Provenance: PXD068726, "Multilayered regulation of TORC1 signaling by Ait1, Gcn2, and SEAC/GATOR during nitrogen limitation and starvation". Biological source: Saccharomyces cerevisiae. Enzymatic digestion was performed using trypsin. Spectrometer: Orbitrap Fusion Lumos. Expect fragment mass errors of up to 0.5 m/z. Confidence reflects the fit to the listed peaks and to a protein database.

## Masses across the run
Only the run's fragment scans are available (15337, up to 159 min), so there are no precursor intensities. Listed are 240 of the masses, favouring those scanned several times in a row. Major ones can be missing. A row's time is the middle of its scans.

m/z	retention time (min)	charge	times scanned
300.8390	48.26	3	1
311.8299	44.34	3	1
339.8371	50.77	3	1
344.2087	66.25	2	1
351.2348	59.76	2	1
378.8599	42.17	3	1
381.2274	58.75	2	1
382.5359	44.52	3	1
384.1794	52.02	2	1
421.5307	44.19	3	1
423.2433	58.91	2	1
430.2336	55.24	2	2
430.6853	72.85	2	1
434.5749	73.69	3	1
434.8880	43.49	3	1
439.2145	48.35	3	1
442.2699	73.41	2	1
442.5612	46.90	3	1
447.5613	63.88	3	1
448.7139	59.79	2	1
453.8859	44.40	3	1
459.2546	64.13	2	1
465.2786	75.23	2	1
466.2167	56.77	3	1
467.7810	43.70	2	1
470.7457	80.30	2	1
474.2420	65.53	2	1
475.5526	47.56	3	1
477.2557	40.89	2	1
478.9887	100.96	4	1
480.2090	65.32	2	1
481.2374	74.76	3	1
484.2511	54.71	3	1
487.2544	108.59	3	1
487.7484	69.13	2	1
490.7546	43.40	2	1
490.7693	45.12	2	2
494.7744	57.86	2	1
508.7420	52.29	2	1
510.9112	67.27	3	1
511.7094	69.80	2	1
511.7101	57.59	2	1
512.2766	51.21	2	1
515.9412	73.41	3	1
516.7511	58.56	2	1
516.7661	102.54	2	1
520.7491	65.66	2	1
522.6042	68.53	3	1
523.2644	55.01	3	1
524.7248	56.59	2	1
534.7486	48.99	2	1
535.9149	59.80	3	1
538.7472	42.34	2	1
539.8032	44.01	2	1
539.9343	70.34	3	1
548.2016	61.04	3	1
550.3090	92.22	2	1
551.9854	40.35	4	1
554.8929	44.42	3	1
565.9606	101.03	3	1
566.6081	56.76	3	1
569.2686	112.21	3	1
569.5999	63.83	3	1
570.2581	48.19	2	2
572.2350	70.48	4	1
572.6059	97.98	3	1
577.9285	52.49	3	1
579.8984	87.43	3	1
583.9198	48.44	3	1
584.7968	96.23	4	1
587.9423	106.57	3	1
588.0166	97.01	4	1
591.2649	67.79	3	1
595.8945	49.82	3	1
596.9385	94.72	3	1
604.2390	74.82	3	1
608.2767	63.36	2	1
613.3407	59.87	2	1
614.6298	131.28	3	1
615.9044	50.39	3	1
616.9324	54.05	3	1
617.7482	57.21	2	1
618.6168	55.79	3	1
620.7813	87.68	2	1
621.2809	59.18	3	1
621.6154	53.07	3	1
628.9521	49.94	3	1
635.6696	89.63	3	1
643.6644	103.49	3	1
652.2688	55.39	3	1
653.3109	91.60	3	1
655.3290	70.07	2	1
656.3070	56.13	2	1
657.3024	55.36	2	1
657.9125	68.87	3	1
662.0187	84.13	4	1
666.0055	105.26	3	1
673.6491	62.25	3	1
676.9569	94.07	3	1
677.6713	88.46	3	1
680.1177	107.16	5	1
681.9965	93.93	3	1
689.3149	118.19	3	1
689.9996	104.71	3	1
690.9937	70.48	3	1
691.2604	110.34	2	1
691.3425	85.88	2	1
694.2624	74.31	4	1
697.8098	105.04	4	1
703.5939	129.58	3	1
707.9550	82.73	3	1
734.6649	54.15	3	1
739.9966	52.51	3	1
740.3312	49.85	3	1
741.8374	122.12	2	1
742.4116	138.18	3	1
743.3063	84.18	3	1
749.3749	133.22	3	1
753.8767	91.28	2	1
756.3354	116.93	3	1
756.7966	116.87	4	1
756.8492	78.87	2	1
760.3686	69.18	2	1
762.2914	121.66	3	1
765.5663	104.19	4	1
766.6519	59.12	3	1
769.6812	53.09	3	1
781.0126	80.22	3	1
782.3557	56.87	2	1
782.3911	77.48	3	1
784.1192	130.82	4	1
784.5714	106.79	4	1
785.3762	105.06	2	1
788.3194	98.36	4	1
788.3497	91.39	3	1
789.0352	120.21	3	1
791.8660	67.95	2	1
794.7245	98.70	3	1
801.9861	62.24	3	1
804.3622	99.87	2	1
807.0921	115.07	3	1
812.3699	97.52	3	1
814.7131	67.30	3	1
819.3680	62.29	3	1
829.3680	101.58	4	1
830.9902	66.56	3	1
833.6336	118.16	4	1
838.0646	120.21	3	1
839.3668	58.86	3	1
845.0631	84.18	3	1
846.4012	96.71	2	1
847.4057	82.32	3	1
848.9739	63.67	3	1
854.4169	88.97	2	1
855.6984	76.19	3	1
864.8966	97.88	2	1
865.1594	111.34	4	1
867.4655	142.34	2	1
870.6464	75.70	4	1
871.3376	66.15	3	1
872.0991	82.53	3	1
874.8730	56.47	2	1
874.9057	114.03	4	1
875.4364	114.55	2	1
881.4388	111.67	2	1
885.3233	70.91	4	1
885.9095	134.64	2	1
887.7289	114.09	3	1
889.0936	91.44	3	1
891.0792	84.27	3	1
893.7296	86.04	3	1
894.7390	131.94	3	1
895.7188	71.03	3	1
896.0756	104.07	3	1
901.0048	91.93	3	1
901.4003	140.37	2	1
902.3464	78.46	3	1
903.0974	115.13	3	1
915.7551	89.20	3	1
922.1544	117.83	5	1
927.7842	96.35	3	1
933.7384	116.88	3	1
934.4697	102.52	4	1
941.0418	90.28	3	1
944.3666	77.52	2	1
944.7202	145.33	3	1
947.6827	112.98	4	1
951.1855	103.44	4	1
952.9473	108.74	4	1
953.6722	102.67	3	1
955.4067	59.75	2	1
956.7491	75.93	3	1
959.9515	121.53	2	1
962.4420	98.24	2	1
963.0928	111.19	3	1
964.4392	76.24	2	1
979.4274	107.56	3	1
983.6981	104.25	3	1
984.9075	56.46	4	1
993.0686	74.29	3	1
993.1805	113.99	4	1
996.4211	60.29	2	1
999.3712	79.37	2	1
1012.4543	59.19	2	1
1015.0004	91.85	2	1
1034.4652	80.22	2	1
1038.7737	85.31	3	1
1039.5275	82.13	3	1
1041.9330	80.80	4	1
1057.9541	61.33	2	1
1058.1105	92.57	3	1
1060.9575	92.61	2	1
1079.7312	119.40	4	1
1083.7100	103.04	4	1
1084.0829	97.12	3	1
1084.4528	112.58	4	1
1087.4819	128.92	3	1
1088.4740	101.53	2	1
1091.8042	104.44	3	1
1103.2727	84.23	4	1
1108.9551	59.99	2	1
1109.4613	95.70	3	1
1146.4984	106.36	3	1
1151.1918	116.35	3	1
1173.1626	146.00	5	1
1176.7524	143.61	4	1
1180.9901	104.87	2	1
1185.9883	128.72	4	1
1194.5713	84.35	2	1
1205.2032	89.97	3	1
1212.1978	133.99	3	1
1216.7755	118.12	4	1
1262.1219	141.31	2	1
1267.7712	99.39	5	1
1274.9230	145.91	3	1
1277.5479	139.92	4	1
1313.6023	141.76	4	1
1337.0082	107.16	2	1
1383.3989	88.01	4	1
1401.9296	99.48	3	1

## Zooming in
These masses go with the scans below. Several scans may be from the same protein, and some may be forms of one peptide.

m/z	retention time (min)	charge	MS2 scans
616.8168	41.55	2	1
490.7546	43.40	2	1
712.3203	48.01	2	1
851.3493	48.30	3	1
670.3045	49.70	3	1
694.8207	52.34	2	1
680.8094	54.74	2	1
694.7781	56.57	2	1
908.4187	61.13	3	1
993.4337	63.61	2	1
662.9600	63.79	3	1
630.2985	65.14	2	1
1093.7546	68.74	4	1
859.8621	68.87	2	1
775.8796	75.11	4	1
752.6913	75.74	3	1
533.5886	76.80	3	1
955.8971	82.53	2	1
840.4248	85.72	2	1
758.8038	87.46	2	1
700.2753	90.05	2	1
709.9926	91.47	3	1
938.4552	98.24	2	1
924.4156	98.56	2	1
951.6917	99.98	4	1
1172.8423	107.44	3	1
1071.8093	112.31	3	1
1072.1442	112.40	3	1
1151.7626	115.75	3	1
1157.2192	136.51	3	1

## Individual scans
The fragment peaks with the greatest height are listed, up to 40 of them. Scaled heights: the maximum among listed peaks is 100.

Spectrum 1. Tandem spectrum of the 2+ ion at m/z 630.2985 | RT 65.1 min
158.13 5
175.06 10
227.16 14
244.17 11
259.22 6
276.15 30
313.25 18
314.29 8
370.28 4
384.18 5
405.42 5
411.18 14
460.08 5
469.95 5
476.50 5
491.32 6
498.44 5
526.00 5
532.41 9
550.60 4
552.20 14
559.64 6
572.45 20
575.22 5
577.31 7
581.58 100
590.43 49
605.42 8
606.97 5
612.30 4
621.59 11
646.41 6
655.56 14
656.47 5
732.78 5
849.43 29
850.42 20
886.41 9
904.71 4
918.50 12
Candidates, best first: {"SRS[Phospho]PFTVETR": "firm, 99%"}
From: Pre-mRNA-splicing factor CWC22 (CWC22, P53333)
Ion assignments:
* 175.06 = y1
* 276.15 = y2
* 605.42 = y5
* 849.43 = y7
* 244.17 = b2
* 411.18 = b3
* 158.13 = y1-17
* 259.22 = y2-17
* 918.50 = y8-98
* 227.16 = b2-17
* 313.25 = b3-98
* 491.32 = b4-17
* 886.41 = b8-98
* 581.58 = precursor-98^2
* 621.59 = precursor-18^2
* 850.42 = y7 isotope

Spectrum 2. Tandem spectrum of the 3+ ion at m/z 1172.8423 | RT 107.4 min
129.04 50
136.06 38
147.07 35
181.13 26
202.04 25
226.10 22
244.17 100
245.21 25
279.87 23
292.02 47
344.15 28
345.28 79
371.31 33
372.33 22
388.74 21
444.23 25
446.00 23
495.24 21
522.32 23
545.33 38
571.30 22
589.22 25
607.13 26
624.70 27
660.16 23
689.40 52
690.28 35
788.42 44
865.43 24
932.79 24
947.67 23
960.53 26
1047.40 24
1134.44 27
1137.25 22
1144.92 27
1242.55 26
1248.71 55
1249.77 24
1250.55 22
Candidates, best first: {"YQLSNANSTM[Oxidation]VENDENDDINS[Phospho]NYVGSTVTPK at M+1": "good, 85%"}
From: Phosphatidylinositol 4,5-bisphosphate-binding protein SLM1 (SLM1, P40485)
Ion assignments:
* 147.07 = y1
* 244.17 = y2
* 345.28 = y3
* 444.23 = y4
* 545.33 = y5
* 689.40 = y7
* 788.42 = y8
* 292.02 = b2
* 129.04 = y1-18
* 226.10 = y2-18
* 1248.71 = y12-98
* 624.70 = y12-98^2
* 589.22 = b5-17
* 136.06 = Y immonium
* 1249.77 = y12-98 isotope

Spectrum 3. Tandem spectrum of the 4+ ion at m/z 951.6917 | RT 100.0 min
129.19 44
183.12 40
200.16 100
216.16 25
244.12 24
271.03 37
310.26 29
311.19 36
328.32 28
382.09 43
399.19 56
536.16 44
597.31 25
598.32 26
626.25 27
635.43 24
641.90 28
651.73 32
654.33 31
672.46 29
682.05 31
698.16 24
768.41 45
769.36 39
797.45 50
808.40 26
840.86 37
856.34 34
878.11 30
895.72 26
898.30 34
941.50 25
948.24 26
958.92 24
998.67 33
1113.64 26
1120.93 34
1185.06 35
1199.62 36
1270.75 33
Candidates, best first: {"AQAQAQAQAQSQAQTSIEALT[Phospho]PTEATNQSDTNEYK at M+1": "tentative, 60%", "AQAQAQAQAQSQAQTSIEALTPT[Phospho]EATNQSDTNEYK at M+1": "speculative, 15%", "AQAQAQAQAQS[Phospho]QAQTSIEALTPTEATNQSDTNEYK at M+1": "speculative, 5%", "AQAQAQAQAQSQAQTS[Phospho]IEALTPTEATNQSDTNEYK at M+1": "speculative, 5%"}
Localization is not certain.
From: Styryl dye vacuolar localization protein 3 (SVL3, Q03088)
Ion assignments (best match):
* 310.26 = y2
* 654.33 = y5
* 769.36 = y6
* 856.34 = y7
* 1199.62 = y10
* 1270.75 = y11
* 200.16 = b2
* 271.03 = b3
* 399.19 = b4
* 598.32 = b6
* 797.45 = b8
* 641.90 = b13^2
* 129.19 = y1-18
* 840.86 = y15-98^2
* 183.12 = b2-17

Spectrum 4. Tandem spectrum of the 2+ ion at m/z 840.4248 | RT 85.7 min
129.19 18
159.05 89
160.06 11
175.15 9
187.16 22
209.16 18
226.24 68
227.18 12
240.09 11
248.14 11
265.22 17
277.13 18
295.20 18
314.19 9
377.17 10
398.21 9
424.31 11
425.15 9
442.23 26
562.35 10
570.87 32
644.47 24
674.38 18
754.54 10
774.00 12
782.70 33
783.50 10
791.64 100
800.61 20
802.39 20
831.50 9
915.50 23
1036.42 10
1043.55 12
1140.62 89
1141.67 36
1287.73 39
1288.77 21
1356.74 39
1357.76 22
Candidates, best first: {"KPS[Phospho]FPQLQQSANVR": "firm, 99%"}
From: Styryl dye vacuolar localization protein 3 (SVL3, Q03088)
Ion assignments:
* 175.15 = y1
* 674.38 = y6
* 802.39 = y7
* 915.50 = y8
* 1043.55 = y9
* 1140.62 = y10
* 570.87 = y10^2
* 1287.73 = y11
* 644.47 = y11^2
* 226.24 = b2
* 1356.74 = y12-98
* 209.16 = b2-17
* 295.20 = b3-98
* 442.23 = b4-98 or y4-17
* 791.64 = precursor-98^2
* 831.50 = precursor-18^2
* 1141.67 = y10 isotope
* 1288.77 = y11 isotope
* 1357.76 = y12-98 isotope

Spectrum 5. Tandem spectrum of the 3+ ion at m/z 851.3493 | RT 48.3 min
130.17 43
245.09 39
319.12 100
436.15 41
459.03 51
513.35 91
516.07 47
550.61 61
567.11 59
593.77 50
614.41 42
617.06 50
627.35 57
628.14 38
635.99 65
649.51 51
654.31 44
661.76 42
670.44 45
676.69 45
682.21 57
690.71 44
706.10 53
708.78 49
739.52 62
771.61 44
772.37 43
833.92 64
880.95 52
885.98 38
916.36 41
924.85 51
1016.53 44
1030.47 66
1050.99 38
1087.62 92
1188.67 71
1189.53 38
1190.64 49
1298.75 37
Candidates, best first: no confident match

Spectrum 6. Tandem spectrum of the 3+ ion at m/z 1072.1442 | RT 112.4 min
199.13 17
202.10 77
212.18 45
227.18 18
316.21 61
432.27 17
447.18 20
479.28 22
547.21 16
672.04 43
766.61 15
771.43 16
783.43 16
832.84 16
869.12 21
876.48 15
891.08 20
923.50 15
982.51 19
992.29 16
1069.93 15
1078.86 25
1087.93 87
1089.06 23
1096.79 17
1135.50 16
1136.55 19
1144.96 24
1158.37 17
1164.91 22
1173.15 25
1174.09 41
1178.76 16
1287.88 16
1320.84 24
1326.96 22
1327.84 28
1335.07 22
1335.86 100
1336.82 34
Candidates, best first: {"NSNMPNIGNPSSINMSDFGRPPNNSS[Phospho]QTR at M+1": "speculative, 35%", "NSNMPNIGNPSSINMSDFGRPPNNS[Phospho]SQTR at M+1": "speculative, 30%", "NSNMPNIGNPSSINMSDFGRPPNNSSQT[Phospho]R at M+1": "speculative, 20%"}
Localization is not certain.
From: Styryl dye vacuolar localization protein 3 (SVL3, Q03088)
Ion assignments (best match):
* 1087.93 = y19^2
* 1136.55 = y20^2
* 1335.86 = y24^2
* 891.08 = y24^3
* 923.50 = y25^3
* 202.10 = b2
* 316.21 = b3
* 447.18 = b4
* 771.43 = b7
* 1164.91 = b22^2
* 982.51 = y9-98
* 672.04 = y12-98^2
* 1173.15 = y22-98^2

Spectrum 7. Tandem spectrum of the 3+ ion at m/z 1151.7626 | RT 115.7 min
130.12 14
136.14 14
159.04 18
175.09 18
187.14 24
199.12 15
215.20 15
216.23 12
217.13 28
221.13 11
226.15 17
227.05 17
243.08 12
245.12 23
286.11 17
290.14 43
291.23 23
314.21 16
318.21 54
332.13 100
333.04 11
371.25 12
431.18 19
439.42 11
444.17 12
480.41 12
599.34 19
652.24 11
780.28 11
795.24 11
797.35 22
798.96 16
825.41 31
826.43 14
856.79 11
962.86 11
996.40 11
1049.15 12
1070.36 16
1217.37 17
Candidates, best first: {"MWLEQHPDGVT[Phospho]NEYQGPRSDDEDDEDS[Phospho]E": "speculative, 15%", "MWLEQHPDGVTNEYQGPRS[Phospho]DDEDDEDS[Phospho]E": "speculative, 10%", "MWLEQHPDGVTNEY[Phospho]QGPRSDDEDDEDS[Phospho]E": "speculative, 10%", "MWLEQHPDGVT[Phospho]NEYQGPRS[Phospho]DDEDDEDSE": "speculative, 10%"}
Localization is not certain.
From: Adenylate kinase isoenzyme 6 homolog FAP7 (FAP7, Q12055), if the peptide is right
Ion assignments (best match):
* 318.21 = b2
* 431.18 = b3
* 825.41 = b6
* 130.12 = y1-18
* 217.13 = y2-98
* 332.13 = y3-98
* 290.14 = a2
* 797.35 = a6
* 1217.37 = y10-18 or y21-98^2
* 136.14 = Y immonium
* 159.04 = W immonium
* 826.43 = b6 isotope

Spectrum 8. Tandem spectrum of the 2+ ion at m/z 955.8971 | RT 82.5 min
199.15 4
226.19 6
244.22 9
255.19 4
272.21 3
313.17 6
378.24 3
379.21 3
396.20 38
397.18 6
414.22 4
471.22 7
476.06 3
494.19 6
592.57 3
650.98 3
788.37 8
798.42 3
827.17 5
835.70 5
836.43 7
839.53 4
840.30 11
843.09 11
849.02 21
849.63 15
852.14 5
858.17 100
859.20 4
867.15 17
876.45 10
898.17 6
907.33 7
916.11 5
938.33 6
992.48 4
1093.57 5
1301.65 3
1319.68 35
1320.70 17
Candidates, best first: {"RSS[Phospho]T[Phospho]PETENAFSATPR": "tentative, 45%", "RS[Phospho]ST[Phospho]PETENAFSATPR": "speculative, 35%"}
Localization is not certain.
From: Negative regulator of sporulation MDS3 (MDS3, P53094), if the peptide is right
Ion assignments (best match):
* 272.21 = y2
* 992.48 = y9
* 1093.57 = y10
* 1319.68 = y12
* 244.22 = b2
* 255.19 = y2-17
* 1301.65 = y12-18
* 226.19 = b2-18
* 313.17 = b3-98
* 494.19 = b4-98
* 1320.70 = y12 isotope

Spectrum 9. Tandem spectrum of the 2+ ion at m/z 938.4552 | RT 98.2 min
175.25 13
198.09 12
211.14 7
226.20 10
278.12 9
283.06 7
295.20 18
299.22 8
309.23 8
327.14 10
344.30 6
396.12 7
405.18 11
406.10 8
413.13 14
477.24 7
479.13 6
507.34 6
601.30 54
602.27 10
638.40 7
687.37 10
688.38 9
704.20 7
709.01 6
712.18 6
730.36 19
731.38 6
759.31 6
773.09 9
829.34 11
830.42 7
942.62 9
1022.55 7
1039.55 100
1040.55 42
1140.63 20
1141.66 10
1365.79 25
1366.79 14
Candidates, best first: {"NTQS[Phospho]PQTPLVEPVTER": "good, 95%"}
From: Pre-mRNA-splicing factor SNU114 (SNU114, P36048)
Ion assignments:
* 175.25 = y1
* 405.18 = y3
* 601.30 = y5
* 730.36 = y6
* 829.34 = y7
* 942.62 = y8
* 1039.55 = y9
* 1140.63 = y10
* 1365.79 = y12
* 344.30 = b3
* 1022.55 = y9-17
* 198.09 = b2-18
* 327.14 = b3-17
* 413.13 = b4-98
* 638.40 = b6-98
* 602.27 = y5 isotope
* 731.38 = y6 isotope
* 830.42 = y7 isotope
* 1040.55 = y9 isotope
* 1141.66 = y10 isotope
* 1366.79 = y12 isotope

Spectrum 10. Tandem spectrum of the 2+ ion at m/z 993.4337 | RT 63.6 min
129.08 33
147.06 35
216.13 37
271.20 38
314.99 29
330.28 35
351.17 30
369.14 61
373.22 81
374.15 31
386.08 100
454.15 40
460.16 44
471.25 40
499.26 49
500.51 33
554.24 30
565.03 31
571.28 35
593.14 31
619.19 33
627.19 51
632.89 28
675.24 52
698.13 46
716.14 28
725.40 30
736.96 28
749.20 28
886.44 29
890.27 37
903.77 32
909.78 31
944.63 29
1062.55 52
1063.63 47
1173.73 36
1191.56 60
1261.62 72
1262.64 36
Candidates, best first: {"S[Phospho]NSDLQAQTASQSQSPEK": "good, 85%", "SNS[Phospho]DLQAQTASQSQSPEK": "speculative, 10%"}
Localization is not certain.
From: Chromatin assembly factor 1 subunit A (RLF2, Q12495)
Ion assignments (best match):
* 147.06 = y1
* 373.22 = y3
* 460.16 = y4
* 675.24 = y6
* 890.27 = y8
* 1062.55 = y10
* 1261.62 = y12
* 909.78 = y17^2
* 369.14 = b3
* 725.40 = b6
* 129.08 = y1-18
* 271.20 = b3-98
* 351.17 = b3-18
* 386.08 = b4-98
* 499.26 = b5-98
* 627.19 = b6-98
* 698.13 = b7-98
* 944.63 = precursor-98^2
* 1262.64 = y12 isotope

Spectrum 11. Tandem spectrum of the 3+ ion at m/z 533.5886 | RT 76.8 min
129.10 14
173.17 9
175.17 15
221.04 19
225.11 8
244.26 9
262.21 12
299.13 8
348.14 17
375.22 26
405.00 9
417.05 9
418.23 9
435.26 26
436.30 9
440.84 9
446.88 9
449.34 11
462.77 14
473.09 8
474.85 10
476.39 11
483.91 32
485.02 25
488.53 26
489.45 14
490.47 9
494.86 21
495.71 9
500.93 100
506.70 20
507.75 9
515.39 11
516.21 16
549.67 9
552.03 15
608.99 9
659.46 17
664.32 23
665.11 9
Candidates, best first: {"S[Phospho]LTNNRDNDLLSR at M+1": "good, 90%", "SLT[Phospho]NNRDNDLLSR at M+1": "speculative, 5%"}
Localization is not certain.
From: M-phase inducer phosphatase (MIH1, P23748)
Ion assignments (best match):
* 175.17 = y1
* 262.21 = y2
* 375.22 = y3
* 488.53 = y4
* 417.05 = y7^2
* 494.86 = y8^2
* 552.03 = y9^2
* 608.99 = y10^2
* 659.46 = y11^2
* 449.34 = b8-98^2
* 500.93 = precursor-98^3

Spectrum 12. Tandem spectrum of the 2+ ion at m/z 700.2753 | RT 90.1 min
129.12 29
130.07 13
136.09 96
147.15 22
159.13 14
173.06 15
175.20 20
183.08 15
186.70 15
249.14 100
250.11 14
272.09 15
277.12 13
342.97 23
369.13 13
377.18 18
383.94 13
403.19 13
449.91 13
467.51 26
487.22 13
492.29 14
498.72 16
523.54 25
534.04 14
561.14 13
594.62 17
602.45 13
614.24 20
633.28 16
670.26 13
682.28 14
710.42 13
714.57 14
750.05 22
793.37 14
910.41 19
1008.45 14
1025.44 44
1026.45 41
Candidates, best first: {"YIDDSS[Phospho]FDTEK": "tentative, 55%", "YIDDS[Phospho]SFDTEK": "tentative, 40%"}
Localization is not certain.
From: E3 ubiquitin-protein ligase SNT2 (SNT2, P53127)
Ion assignments (best match):
* 147.15 = y1
* 377.18 = y3
* 492.29 = y4
* 1008.45 = y8
* 277.12 = b2
* 129.12 = y1-18
* 910.41 = y8-98
* 1025.44 = y9-98
* 249.14 = a2

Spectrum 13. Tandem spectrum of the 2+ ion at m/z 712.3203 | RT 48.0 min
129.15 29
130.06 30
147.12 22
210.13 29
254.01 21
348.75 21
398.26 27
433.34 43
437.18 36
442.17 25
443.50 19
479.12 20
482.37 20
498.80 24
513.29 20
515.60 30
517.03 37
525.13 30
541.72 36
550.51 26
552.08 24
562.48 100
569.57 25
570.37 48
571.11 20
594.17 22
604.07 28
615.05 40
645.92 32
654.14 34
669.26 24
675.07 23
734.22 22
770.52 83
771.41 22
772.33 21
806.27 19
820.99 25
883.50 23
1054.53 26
Candidates, best first: {"TTS[Phospho]GNLTVHDGNK": "speculative, 35%", "T[Phospho]TSGNLTVHDGNK": "speculative, 35%", "TT[Phospho]SGNLTVHDGNK": "speculative, 30%"}
Localization is not certain.
From: DnaJ-like protein 1 (DJP1, P40564)
Ion assignments (best match):
* 147.12 = y1
* 433.34 = y4
* 570.37 = y5
* 669.26 = y6
* 770.52 = y7
* 883.50 = y8
* 442.17 = y8^2
* 1054.53 = y10
* 654.14 = b6
* 129.15 = y1-18
* 562.48 = y11-98^2
* 513.29 = a5
* 771.41 = y7 isotope

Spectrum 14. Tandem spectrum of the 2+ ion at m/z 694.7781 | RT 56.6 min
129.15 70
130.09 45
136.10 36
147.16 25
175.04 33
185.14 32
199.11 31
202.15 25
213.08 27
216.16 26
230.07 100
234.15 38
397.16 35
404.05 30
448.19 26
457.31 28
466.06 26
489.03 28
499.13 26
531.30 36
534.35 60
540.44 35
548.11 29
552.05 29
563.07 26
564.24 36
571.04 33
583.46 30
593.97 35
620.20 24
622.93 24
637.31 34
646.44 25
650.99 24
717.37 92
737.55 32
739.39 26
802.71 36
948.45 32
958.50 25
Candidates, best first: {"DNLS[Phospho]ESEHYSK": "fair, 65%", "DNLSES[Phospho]EHYSK": "speculative, 30%"}
Localization is not certain.
From: Membrane-anchored lipid-binding protein LAM1 (LAM1, P38851)
Ion assignments (best match):
* 147.16 = y1
* 234.15 = y2
* 397.16 = y3
* 534.35 = y4
* 637.31 = y10^2
* 230.07 = b2
* 129.15 = y1-18
* 216.16 = y2-18
* 948.45 = y8-98
* 531.30 = y9-98^2
* 213.08 = b2-17
* 202.15 = a2
* 136.10 = Y immonium

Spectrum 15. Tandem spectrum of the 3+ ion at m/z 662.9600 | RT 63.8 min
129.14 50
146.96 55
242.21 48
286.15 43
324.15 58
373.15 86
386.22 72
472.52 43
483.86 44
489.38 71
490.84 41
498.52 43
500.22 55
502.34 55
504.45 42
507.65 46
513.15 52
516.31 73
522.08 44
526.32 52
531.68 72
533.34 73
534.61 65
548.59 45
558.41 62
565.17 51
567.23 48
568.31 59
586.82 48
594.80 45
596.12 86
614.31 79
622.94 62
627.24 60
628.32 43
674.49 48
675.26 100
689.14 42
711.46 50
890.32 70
Candidates, best first: {"S[Phospho]NSDLQAQTASQSQSPEK at M+1": "fair, 70%", "SNS[Phospho]DLQAQTASQSQSPEK at M+1": "speculative, 10%"}
Localization is not certain.
From: Chromatin assembly factor 1 subunit A (RLF2, Q12495), if the peptide is right
Ion assignments (best match):
* 146.96 = y1
* 373.15 = y3
* 675.26 = y6
* 890.32 = y8
* 531.68 = y10^2
* 596.12 = y11^2
* 513.15 = b9^2
* 548.59 = b10^2
* 627.24 = b6-98

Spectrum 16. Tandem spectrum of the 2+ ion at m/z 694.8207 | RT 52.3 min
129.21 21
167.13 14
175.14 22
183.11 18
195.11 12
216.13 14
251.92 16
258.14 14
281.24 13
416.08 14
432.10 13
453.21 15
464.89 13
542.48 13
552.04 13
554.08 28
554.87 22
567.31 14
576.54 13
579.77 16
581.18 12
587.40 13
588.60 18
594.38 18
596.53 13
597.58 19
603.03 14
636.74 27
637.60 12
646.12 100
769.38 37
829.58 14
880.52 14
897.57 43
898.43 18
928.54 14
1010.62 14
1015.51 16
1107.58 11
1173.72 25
Candidates, best first: {"NS[Phospho]PIQSTKYDR": "firm, 99%"}
From: Chromatin assembly factor 1 subunit A (RLF2, Q12495)
Ion assignments:
* 175.14 = y1
* 453.21 = y3
* 581.18 = y4
* 769.38 = y6
* 897.57 = y7
* 1010.62 = y8
* 1107.58 = y9
* 281.24 = b3-98
* 646.12 = precursor-98^2
* 898.43 = y7 isotope

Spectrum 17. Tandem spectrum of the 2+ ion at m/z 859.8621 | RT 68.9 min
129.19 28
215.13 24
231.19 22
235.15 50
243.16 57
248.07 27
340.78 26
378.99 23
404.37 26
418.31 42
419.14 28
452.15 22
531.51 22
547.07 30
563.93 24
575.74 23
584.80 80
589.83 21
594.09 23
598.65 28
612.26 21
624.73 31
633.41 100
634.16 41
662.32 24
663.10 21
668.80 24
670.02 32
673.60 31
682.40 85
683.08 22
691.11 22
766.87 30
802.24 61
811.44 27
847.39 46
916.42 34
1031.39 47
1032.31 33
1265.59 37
Candidates, best first: {"ELLPHDS[Phospho]GQEDNER": "firm, 99%"}
From: Pre-mRNA-splicing factor CEF1 (CEF1, Q03654)
Ion assignments:
* 418.31 = y3
* 662.32 = y5
* 847.39 = y7
* 634.16 = y10^2
* 682.40 = y11^2
* 243.16 = b2
* 594.09 = b10^2
* 916.42 = y8-98
* 1031.39 = y9-98
* 1265.59 = y11-98
* 633.41 = y11-98^2
* 215.13 = a2
* 1032.31 = y9-98 isotope

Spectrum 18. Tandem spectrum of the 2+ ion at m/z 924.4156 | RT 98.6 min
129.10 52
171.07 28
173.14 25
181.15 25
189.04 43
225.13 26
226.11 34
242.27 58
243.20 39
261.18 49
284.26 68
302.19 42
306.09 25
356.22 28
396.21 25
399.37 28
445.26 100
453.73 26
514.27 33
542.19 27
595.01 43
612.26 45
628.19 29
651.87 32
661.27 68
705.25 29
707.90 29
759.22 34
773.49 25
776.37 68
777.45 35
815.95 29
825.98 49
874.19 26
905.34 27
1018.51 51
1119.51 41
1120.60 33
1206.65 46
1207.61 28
Candidates, best first: {"TSIQNSTLEDFS[Phospho]PSNK": "good, 95%"}
From: Cell division control protein 25 (CDC25, P04821)
Ion assignments:
* 261.18 = y2
* 445.26 = y4
* 612.26 = y5
* 759.22 = y6
* 189.04 = b2
* 302.19 = b3
* 129.10 = y1-18
* 514.27 = y5-98
* 776.37 = y7-98
* 905.34 = y8-98
* 1018.51 = y9-98
* 1119.51 = y10-98
* 1206.65 = y11-98
* 171.07 = b2-18
* 284.26 = b3-18
* 661.27 = y6-98 or y12-98^2
* 874.19 = y15^2 or y7
* 777.45 = y7-98 isotope
* 1120.60 = y10-98 isotope
* 1207.61 = y11-98 isotope

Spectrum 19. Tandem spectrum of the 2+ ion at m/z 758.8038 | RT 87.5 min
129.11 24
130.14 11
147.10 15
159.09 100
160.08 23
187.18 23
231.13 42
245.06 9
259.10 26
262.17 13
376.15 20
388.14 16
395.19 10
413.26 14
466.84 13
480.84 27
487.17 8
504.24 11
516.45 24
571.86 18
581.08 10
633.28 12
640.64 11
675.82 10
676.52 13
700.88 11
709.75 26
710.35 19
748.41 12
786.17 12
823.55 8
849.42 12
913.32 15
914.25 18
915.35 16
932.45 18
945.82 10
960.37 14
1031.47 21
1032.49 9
Candidates, best first: {"[Gln->pyro-Glu]-QFEVS[Phospho]DDEKNDK": "firm, 99%"}
From: Transcription regulatory protein SNF2 (SNF2, P22082)
Ion assignments:
* 147.10 = y1
* 262.17 = y2
* 376.15 = y3
* 504.24 = y4
* 633.28 = y5
* 748.41 = y6
* 259.10 = b2
* 388.14 = b3
* 487.17 = b4
* 129.11 = y1-18
* 245.06 = y2-17
* 932.45 = y8-98
* 466.84 = y8-98^2
* 1031.47 = y9-98
* 231.13 = a2
* 709.75 = precursor-98^2
* 1032.49 = y9-98 isotope

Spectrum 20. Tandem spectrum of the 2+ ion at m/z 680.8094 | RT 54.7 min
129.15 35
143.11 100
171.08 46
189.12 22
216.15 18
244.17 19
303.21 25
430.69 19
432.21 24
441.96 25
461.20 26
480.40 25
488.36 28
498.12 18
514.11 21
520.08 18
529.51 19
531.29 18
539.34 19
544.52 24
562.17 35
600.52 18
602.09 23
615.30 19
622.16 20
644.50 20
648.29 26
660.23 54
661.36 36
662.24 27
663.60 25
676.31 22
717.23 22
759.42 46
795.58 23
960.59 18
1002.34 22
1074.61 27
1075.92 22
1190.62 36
Candidates, best first: {"AVTSNEVTASSS[Phospho]K": "tentative, 60%", "AVTSNEVTASS[Phospho]SK": "speculative, 25%", "AVTSNEVTAS[Phospho]SSK": "speculative, 15%"}
Localization is not certain.
From: Cell division control protein 25 (CDC25, P04821)
Ion assignments (best match):
* 488.36 = y4
* 660.23 = y6
* 759.42 = y7
* 1002.34 = y9
* 1190.62 = y11
* 171.08 = b2
* 602.09 = b6
* 960.59 = b10
* 129.15 = y1-18
* 216.15 = y2-98
* 303.21 = y3-98
* 461.20 = y5-98
* 562.17 = y6-98
* 143.11 = a2
* 244.17 = a3

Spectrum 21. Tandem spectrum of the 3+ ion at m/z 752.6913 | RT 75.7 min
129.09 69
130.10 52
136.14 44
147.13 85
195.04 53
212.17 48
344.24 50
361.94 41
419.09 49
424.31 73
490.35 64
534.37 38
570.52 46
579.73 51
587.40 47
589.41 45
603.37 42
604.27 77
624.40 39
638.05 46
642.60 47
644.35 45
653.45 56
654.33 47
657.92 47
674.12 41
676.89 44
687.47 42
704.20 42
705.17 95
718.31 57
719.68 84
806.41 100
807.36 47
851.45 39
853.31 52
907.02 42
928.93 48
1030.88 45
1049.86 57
Candidates, best first: {"KTAGLLS[Phospho]PTEENETTNAGQSK": "fair, 70%", "KT[Phospho]AGLLSPTEENETTNAGQSK": "speculative, 25%"}
Localization is not certain.
From: Transcription factor tau 55 kDa subunit (TFC7, Q12415)
Ion assignments (best match):
* 147.13 = y1
* 419.09 = y4
* 490.35 = y5
* 604.27 = y6
* 806.41 = y8
* 129.09 = y1-18
* 653.45 = b7-98
* 851.45 = b9-98
* 676.89 = b13-98^2
* 705.17 = y7 or y13^2
* 807.36 = y8 isotope

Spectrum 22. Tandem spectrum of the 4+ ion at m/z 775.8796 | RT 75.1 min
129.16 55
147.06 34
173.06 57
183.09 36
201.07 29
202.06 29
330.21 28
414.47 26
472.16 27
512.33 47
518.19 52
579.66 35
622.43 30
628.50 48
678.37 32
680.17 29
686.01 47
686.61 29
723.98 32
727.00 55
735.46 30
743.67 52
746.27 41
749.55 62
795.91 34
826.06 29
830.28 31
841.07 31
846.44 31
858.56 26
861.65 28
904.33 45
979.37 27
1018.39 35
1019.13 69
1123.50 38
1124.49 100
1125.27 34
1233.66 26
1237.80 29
Candidates, best first: {"NSQT[Phospho]VSGTPITQTESKKEENETISNVAK": "tentative, 40%", "NSQTVSGT[Phospho]PITQTESKKEENETISNVAK": "speculative, 30%", "NSQTVS[Phospho]GTPITQTESKKEENETISNVAK": "speculative, 15%"}
Localization is not certain.
From: Transcription regulatory protein SNF2 (SNF2, P22082)
Ion assignments (best match):
* 147.06 = y1
* 518.19 = y5
* 1233.66 = y11
* 904.33 = y16^2
* 1018.39 = y18^2
* 1123.50 = y20^2
* 749.55 = y20^3
* 330.21 = b3
* 129.16 = y1-18
* 201.07 = y2-17
* 512.33 = b5-98
* 680.17 = b6-17
* 861.65 = y8 or b16-18^2

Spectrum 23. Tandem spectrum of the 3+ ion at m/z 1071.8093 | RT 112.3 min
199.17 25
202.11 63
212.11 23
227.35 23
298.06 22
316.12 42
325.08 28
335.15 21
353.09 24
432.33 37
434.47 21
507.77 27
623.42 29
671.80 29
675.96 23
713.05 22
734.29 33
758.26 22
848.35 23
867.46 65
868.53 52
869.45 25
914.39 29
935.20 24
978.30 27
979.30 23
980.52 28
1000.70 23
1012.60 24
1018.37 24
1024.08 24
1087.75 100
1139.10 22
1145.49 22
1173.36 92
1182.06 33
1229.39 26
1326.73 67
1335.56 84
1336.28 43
Candidates, best first: {"NSNMPNIGNPSSINMSDFGRPPNNSS[Phospho]QTR": "speculative, 30%", "NSNMPNIGNPSSINMSDFGRPPNNS[Phospho]SQTR": "speculative, 30%", "NSNMPNIGNPSSINMSDFGRPPNNSSQT[Phospho]R": "speculative, 20%"}
Localization is not certain.
From: Styryl dye vacuolar localization protein 3 (SVL3, Q03088), if the peptide is right
Ion assignments (best match):
* 758.26 = y20^3
* 1335.56 = y24^2
* 202.11 = b2
* 316.12 = b3
* 1326.73 = b13
* 671.80 = y12-98^2
* 1173.36 = y22-98^2
* 298.06 = b3-18
* 980.52 = b19-18^2
* 914.39 = a9
* 1087.75 = y20-98^2 or y19^2

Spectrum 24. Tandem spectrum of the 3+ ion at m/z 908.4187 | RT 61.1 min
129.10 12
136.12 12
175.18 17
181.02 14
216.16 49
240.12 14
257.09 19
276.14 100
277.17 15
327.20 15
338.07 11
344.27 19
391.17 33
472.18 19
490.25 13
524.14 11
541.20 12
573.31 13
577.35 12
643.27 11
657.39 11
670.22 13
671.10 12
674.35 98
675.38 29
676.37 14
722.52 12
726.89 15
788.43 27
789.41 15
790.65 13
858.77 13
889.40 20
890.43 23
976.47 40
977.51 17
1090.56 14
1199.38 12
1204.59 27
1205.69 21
Candidates, best first: {"SQQQTNSSNSISQENNSTNPSVDTR": "firm, 99%"}
From: Protein MSN1 (MSN1, P22148)
Ion assignments:
* 175.18 = y1
* 276.14 = y2
* 391.17 = y3
* 490.25 = y4
* 577.35 = y5
* 674.35 = y6
* 788.43 = y7
* 889.40 = y8
* 976.47 = y9
* 1090.56 = y10
* 1204.59 = y11
* 216.16 = b2
* 344.27 = b3
* 472.18 = b4
* 573.31 = b5
* 657.39 = y6-17
* 722.52 = y13-18^2
* 327.20 = b3-17
* 670.22 = b6-17
* 675.38 = y6 isotope
* 789.41 = y7 isotope
* 977.51 = y9 isotope
* 1205.69 = y11 isotope

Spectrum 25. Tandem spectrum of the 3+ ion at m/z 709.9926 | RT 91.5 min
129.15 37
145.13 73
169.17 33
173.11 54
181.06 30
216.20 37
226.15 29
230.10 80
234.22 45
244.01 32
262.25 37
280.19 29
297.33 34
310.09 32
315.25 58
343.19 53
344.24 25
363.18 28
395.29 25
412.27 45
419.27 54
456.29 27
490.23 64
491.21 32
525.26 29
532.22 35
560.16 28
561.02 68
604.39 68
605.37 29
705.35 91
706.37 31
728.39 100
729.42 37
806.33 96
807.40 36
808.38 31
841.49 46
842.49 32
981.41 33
Candidates, best first: {"TAGLLS[Phospho]PTEENETTNAGQSK": "good, 90%", "TAGLLSPT[Phospho]EENETTNAGQSK": "speculative, 10%"}
Localization is not certain.
From: Transcription factor tau 55 kDa subunit (TFC7, Q12415)
Ion assignments (best match):
* 234.22 = y2
* 419.27 = y4
* 490.23 = y5
* 604.39 = y6
* 705.35 = y7
* 806.33 = y8
* 173.11 = b2
* 230.10 = b3
* 343.19 = b4
* 456.29 = b5
* 129.15 = y1-18
* 145.13 = a2
* 525.26 = b6-98 or y10^2
* 605.37 = y6 isotope
* 706.37 = y7 isotope
* 807.40 = y8 isotope

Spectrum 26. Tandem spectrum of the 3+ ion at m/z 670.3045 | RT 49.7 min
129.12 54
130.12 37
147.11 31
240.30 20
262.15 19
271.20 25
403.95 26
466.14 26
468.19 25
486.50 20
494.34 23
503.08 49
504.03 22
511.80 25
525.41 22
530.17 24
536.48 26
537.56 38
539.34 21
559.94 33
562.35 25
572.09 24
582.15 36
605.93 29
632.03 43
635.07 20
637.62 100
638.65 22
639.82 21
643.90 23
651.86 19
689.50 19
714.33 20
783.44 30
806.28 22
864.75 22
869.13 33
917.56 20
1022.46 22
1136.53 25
Candidates, best first: {"RNS[Phospho]YISANSEEERGSTK at M+1": "fair, 75%", "RNSY[Phospho]ISANSEEERGSTK at M+1": "speculative, 10%", "RNSYIS[Phospho]ANSEEERGSTK at M+1": "speculative, 5%"}
Localization is not certain.
From: E3 ubiquitin-protein ligase SNT2 (SNT2, P53127)
Ion assignments (best match):
* 147.11 = y1
* 806.28 = y7
* 403.95 = y7^2
* 468.19 = y8^2
* 1022.46 = y9
* 511.80 = y9^2
* 1136.53 = y10
* 869.13 = y15^2
* 271.20 = b2
* 714.33 = b5
* 537.56 = b9^2
* 559.94 = y10-18^2
* 783.44 = b6-18
* 129.12 = a1 or y1-18
* 917.56 = y16-18^2 or y8-18
* 637.62 = precursor-98^3

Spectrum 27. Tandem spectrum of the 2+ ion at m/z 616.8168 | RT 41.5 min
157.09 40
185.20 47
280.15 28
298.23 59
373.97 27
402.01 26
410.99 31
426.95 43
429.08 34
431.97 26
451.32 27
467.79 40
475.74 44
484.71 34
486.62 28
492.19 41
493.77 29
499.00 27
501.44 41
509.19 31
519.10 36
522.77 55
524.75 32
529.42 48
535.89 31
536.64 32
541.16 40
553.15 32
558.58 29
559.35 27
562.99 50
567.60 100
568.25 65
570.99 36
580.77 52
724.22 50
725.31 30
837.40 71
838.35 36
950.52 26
Candidates, best first: {"SPLLTNHRS[Phospho]K": "fair, 70%"}
From: M-phase inducer phosphatase (MIH1, P23748), if the peptide is right
Ion assignments:
* 185.20 = b2
* 298.23 = b3
* 509.19 = y4-98
* 837.40 = y7-98
* 950.52 = y8-98
* 280.15 = b3-18
* 157.09 = a2
* 567.60 = precursor-98^2
* 838.35 = y7-98 isotope

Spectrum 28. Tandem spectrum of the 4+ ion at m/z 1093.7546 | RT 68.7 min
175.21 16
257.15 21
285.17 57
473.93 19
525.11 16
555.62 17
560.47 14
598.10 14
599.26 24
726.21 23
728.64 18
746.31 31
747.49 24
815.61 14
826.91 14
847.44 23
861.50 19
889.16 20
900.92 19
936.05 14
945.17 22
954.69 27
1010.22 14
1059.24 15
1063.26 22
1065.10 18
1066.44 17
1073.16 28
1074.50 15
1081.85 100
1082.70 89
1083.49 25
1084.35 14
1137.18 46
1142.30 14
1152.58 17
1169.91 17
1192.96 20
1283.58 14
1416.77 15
Candidates, best first: {"RQPTDQNNQSNLN[Deamidated]GGNNTQQPGTNSHYNNTNTDNVSGLTR": "speculative, 25%", "RQPTDQNNQSNLNGGNNTQQPGTN[Deamidated]SHYNNTNTDNVSGLTR": "speculative, 10%", "RQPTDQNNQSNLNGGNNTQQPGTNSHYNN[Deamidated]TNTDNVSGLTR": "speculative, 10%", "RQPTDQNNQSNLNGGNNTQQPGTNSHYN[Deamidated]NTNTDNVSGLTR": "speculative, 10%"}
Localization is not certain.
From: Transcription regulatory protein SNF2 (SNF2, P22082), if the peptide is right
Ion assignments (best match):
* 175.21 = y1
* 746.31 = y7
* 861.50 = y8
* 1081.85 = y20^2
* 285.17 = b2
* 598.10 = b5
* 726.21 = b6
* 1283.58 = b11
* 1152.58 = b10-17
* 257.15 = a2
* 954.69 = y27^3 or b8

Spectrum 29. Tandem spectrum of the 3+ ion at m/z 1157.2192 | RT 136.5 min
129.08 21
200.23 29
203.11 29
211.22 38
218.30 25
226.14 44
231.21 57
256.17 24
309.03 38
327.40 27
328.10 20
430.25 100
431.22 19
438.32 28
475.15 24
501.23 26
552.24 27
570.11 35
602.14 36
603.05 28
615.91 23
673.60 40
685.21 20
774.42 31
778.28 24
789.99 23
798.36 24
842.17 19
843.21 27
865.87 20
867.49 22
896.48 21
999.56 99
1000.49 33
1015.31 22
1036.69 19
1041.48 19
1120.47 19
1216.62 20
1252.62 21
Candidates, best first: {"TEEDPIIKQDT[Phospho]PSNLDFDFALPQTATAPDAK at M+1": "fair, 75%", "TEEDPIIKQDTPS[Phospho]NLDFDFALPQTATAPDAK at M+1": "speculative, 15%"}
Localization is not certain.
From: General control transcription factor GCN4 (GCN4, P03069)
Ion assignments (best match):
* 218.30 = y2
* 430.25 = y4
* 501.23 = y5
* 602.14 = y6
* 673.60 = y7
* 774.42 = y8
* 999.56 = y10
* 231.21 = b2
* 475.15 = b4
* 685.21 = b6
* 798.36 = b7
* 129.08 = y1-18
* 200.23 = y2-18
* 1036.69 = b9-18
* 1252.62 = b11-98
* 203.11 = a2
* 431.22 = y4 isotope
* 1000.49 = y10 isotope

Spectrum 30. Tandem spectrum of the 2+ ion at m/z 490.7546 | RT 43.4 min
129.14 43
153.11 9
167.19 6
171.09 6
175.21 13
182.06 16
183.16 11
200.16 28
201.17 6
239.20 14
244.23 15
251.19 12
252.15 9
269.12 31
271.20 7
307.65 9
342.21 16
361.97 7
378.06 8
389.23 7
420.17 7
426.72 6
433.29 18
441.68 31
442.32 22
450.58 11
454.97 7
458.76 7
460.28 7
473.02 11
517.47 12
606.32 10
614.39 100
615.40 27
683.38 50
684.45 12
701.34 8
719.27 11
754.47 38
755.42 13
Candidates, best first: {"KAS[Phospho]PGATLR": "firm, 99%"}
From: Protein SPT2 (SPT2, P06843)
Ion assignments:
* 175.21 = y1
* 389.23 = y3
* 460.28 = y4
* 517.47 = y5
* 614.39 = y6
* 307.65 = y6^2
* 426.72 = y8^2
* 200.16 = b2
* 271.20 = y2-17
* 683.38 = y7-98
* 342.21 = y7-98^2
* 754.47 = y8-98
* 378.06 = y8-98^2
* 182.06 = b2-18
* 269.12 = b3-98
* 441.68 = precursor-98^2
* 615.40 = y6 isotope
* 684.45 = y7-98 isotope
* 755.42 = y8-98 isotope

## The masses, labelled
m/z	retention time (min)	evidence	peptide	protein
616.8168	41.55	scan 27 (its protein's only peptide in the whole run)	SPLLTNHRS[Phospho]K (uncertain)	MIH1, if the peptide is right (rests on one peptide)
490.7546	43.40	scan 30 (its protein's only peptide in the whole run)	KAS[Phospho]PGATLR	SPT2 (rests on one peptide)
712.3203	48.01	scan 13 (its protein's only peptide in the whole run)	TTS[Phospho]GNLTVHDGNK (site uncertain)	DJP1 (rests on one peptide)
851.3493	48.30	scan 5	unassigned	-
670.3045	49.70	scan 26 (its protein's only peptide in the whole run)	RNS[Phospho]YISANSEEERGSTK at M+1 (site uncertain)	SNT2 (rests on one peptide)
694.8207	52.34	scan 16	NS[Phospho]PIQSTKYDR	RLF2
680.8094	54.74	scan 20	AVTSNEVTASSS[Phospho]K (site uncertain)	CDC25
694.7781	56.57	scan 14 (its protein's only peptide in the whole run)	DNLS[Phospho]ESEHYSK (site uncertain)	LAM1 (rests on one peptide)
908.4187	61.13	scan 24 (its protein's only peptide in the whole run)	SQQQTNSSNSISQENNSTNPSVDTR	MSN1 (rests on one peptide)
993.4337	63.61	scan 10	S[Phospho]NSDLQAQTASQSQSPEK (site uncertain)	RLF2
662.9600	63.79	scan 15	S[Phospho]NSDLQAQTASQSQSPEK at M+1 (uncertain)	RLF2, if the peptide is right
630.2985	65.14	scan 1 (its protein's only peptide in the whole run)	SRS[Phospho]PFTVETR	CWC22 (rests on one peptide)
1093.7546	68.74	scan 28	RQPTDQNNQSNLN[Deamidated]GGNNTQQPGTNSHYNNTNTDNVSGLTR (only a guess)	SNF2, if the peptide is right
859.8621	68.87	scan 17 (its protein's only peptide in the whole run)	ELLPHDS[Phospho]GQEDNER	CEF1 (rests on one peptide)
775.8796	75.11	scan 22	NSQT[Phospho]VSGTPITQTESKKEENETISNVAK (site uncertain)	SNF2
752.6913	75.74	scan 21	KTAGLLS[Phospho]PTEENETTNAGQSK (site uncertain)	TFC7
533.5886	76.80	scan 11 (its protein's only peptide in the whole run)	S[Phospho]LTNNRDNDLLSR at M+1 (site uncertain)	MIH1 (rests on one peptide)
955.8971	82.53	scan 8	RSS[Phospho]T[Phospho]PETENAFSATPR (only a guess)	MDS3, if the peptide is right
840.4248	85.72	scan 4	KPS[Phospho]FPQLQQSANVR	SVL3
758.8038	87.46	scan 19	[Gln->pyro-Glu]-QFEVS[Phospho]DDEKNDK	SNF2
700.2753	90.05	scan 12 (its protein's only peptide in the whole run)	YIDDSS[Phospho]FDTEK (site uncertain)	SNT2 (rests on one peptide)
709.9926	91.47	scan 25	TAGLLS[Phospho]PTEENETTNAGQSK (site uncertain)	TFC7
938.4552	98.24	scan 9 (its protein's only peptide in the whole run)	NTQS[Phospho]PQTPLVEPVTER	SNU114 (rests on one peptide)
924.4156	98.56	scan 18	TSIQNSTLEDFS[Phospho]PSNK	CDC25
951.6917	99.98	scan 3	AQAQAQAQAQSQAQTSIEALT[Phospho]PTEATNQSDTNEYK at M+1 (site uncertain)	SVL3
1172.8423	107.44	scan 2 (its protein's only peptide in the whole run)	YQLSNANSTM[Oxidation]VENDENDDINS[Phospho]NYVGSTVTPK at M+1	SLM1 (rests on one peptide)
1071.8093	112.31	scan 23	NSNMPNIGNPSSINMSDFGRPPNNSS[Phospho]QTR (only a guess)	SVL3, if the peptide is right
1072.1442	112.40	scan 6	NSNMPNIGNPSSINMSDFGRPPNNSS[Phospho]QTR at M+1 (site uncertain)	SVL3
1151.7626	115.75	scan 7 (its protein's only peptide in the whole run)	MWLEQHPDGVT[Phospho]NEYQGPRSDDEDDEDS[Phospho]E (only a guess)	FAP7, if the peptide is right (rests on one peptide)
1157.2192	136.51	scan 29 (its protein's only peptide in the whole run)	TEEDPIIKQDT[Phospho]PSNLDFDFALPQTATAPDAK at M+1 (site uncertain)	GCN4 (rests on one peptide)

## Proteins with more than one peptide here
- Scans 3, 4 and 6: 3 peptides of Styryl dye vacuolar localization protein 3 (SVL3, Q03088). These scans cover residues 414-448, 549-562 and 631-659 of its 825 residues. Scan 23 may belong here too.
- Scans 10 and 16: 2 peptides of Chromatin assembly factor 1 subunit A (RLF2, Q12495). These scans cover residues 93-103 and 501-518 of its 606 residues. Scan 15 may belong here too.
- Scans 12 and 26: 2 peptides of E3 ubiquitin-protein ligase SNT2 (SNT2, P53127). These scans cover residues 466-482 and 637-647 of its 1403 residues.
- Scans 18 and 20: 2 peptides of Cell division control protein 25 (CDC25, P04821). These scans cover residues 638-653 and 731-743 of its 1589 residues.
- Scans 19 and 22: 2 peptides of Transcription regulatory protein SNF2 (SNF2, P22082). These scans cover residues 376-403 and 1371-1382 of its 1703 residues. Scan 28 may belong here too.
- Scans 21 and 25: 2 peptides of Transcription factor tau 55 kDa subunit (TFC7, Q12415). These scans cover residues 359-379 of its 435 residues.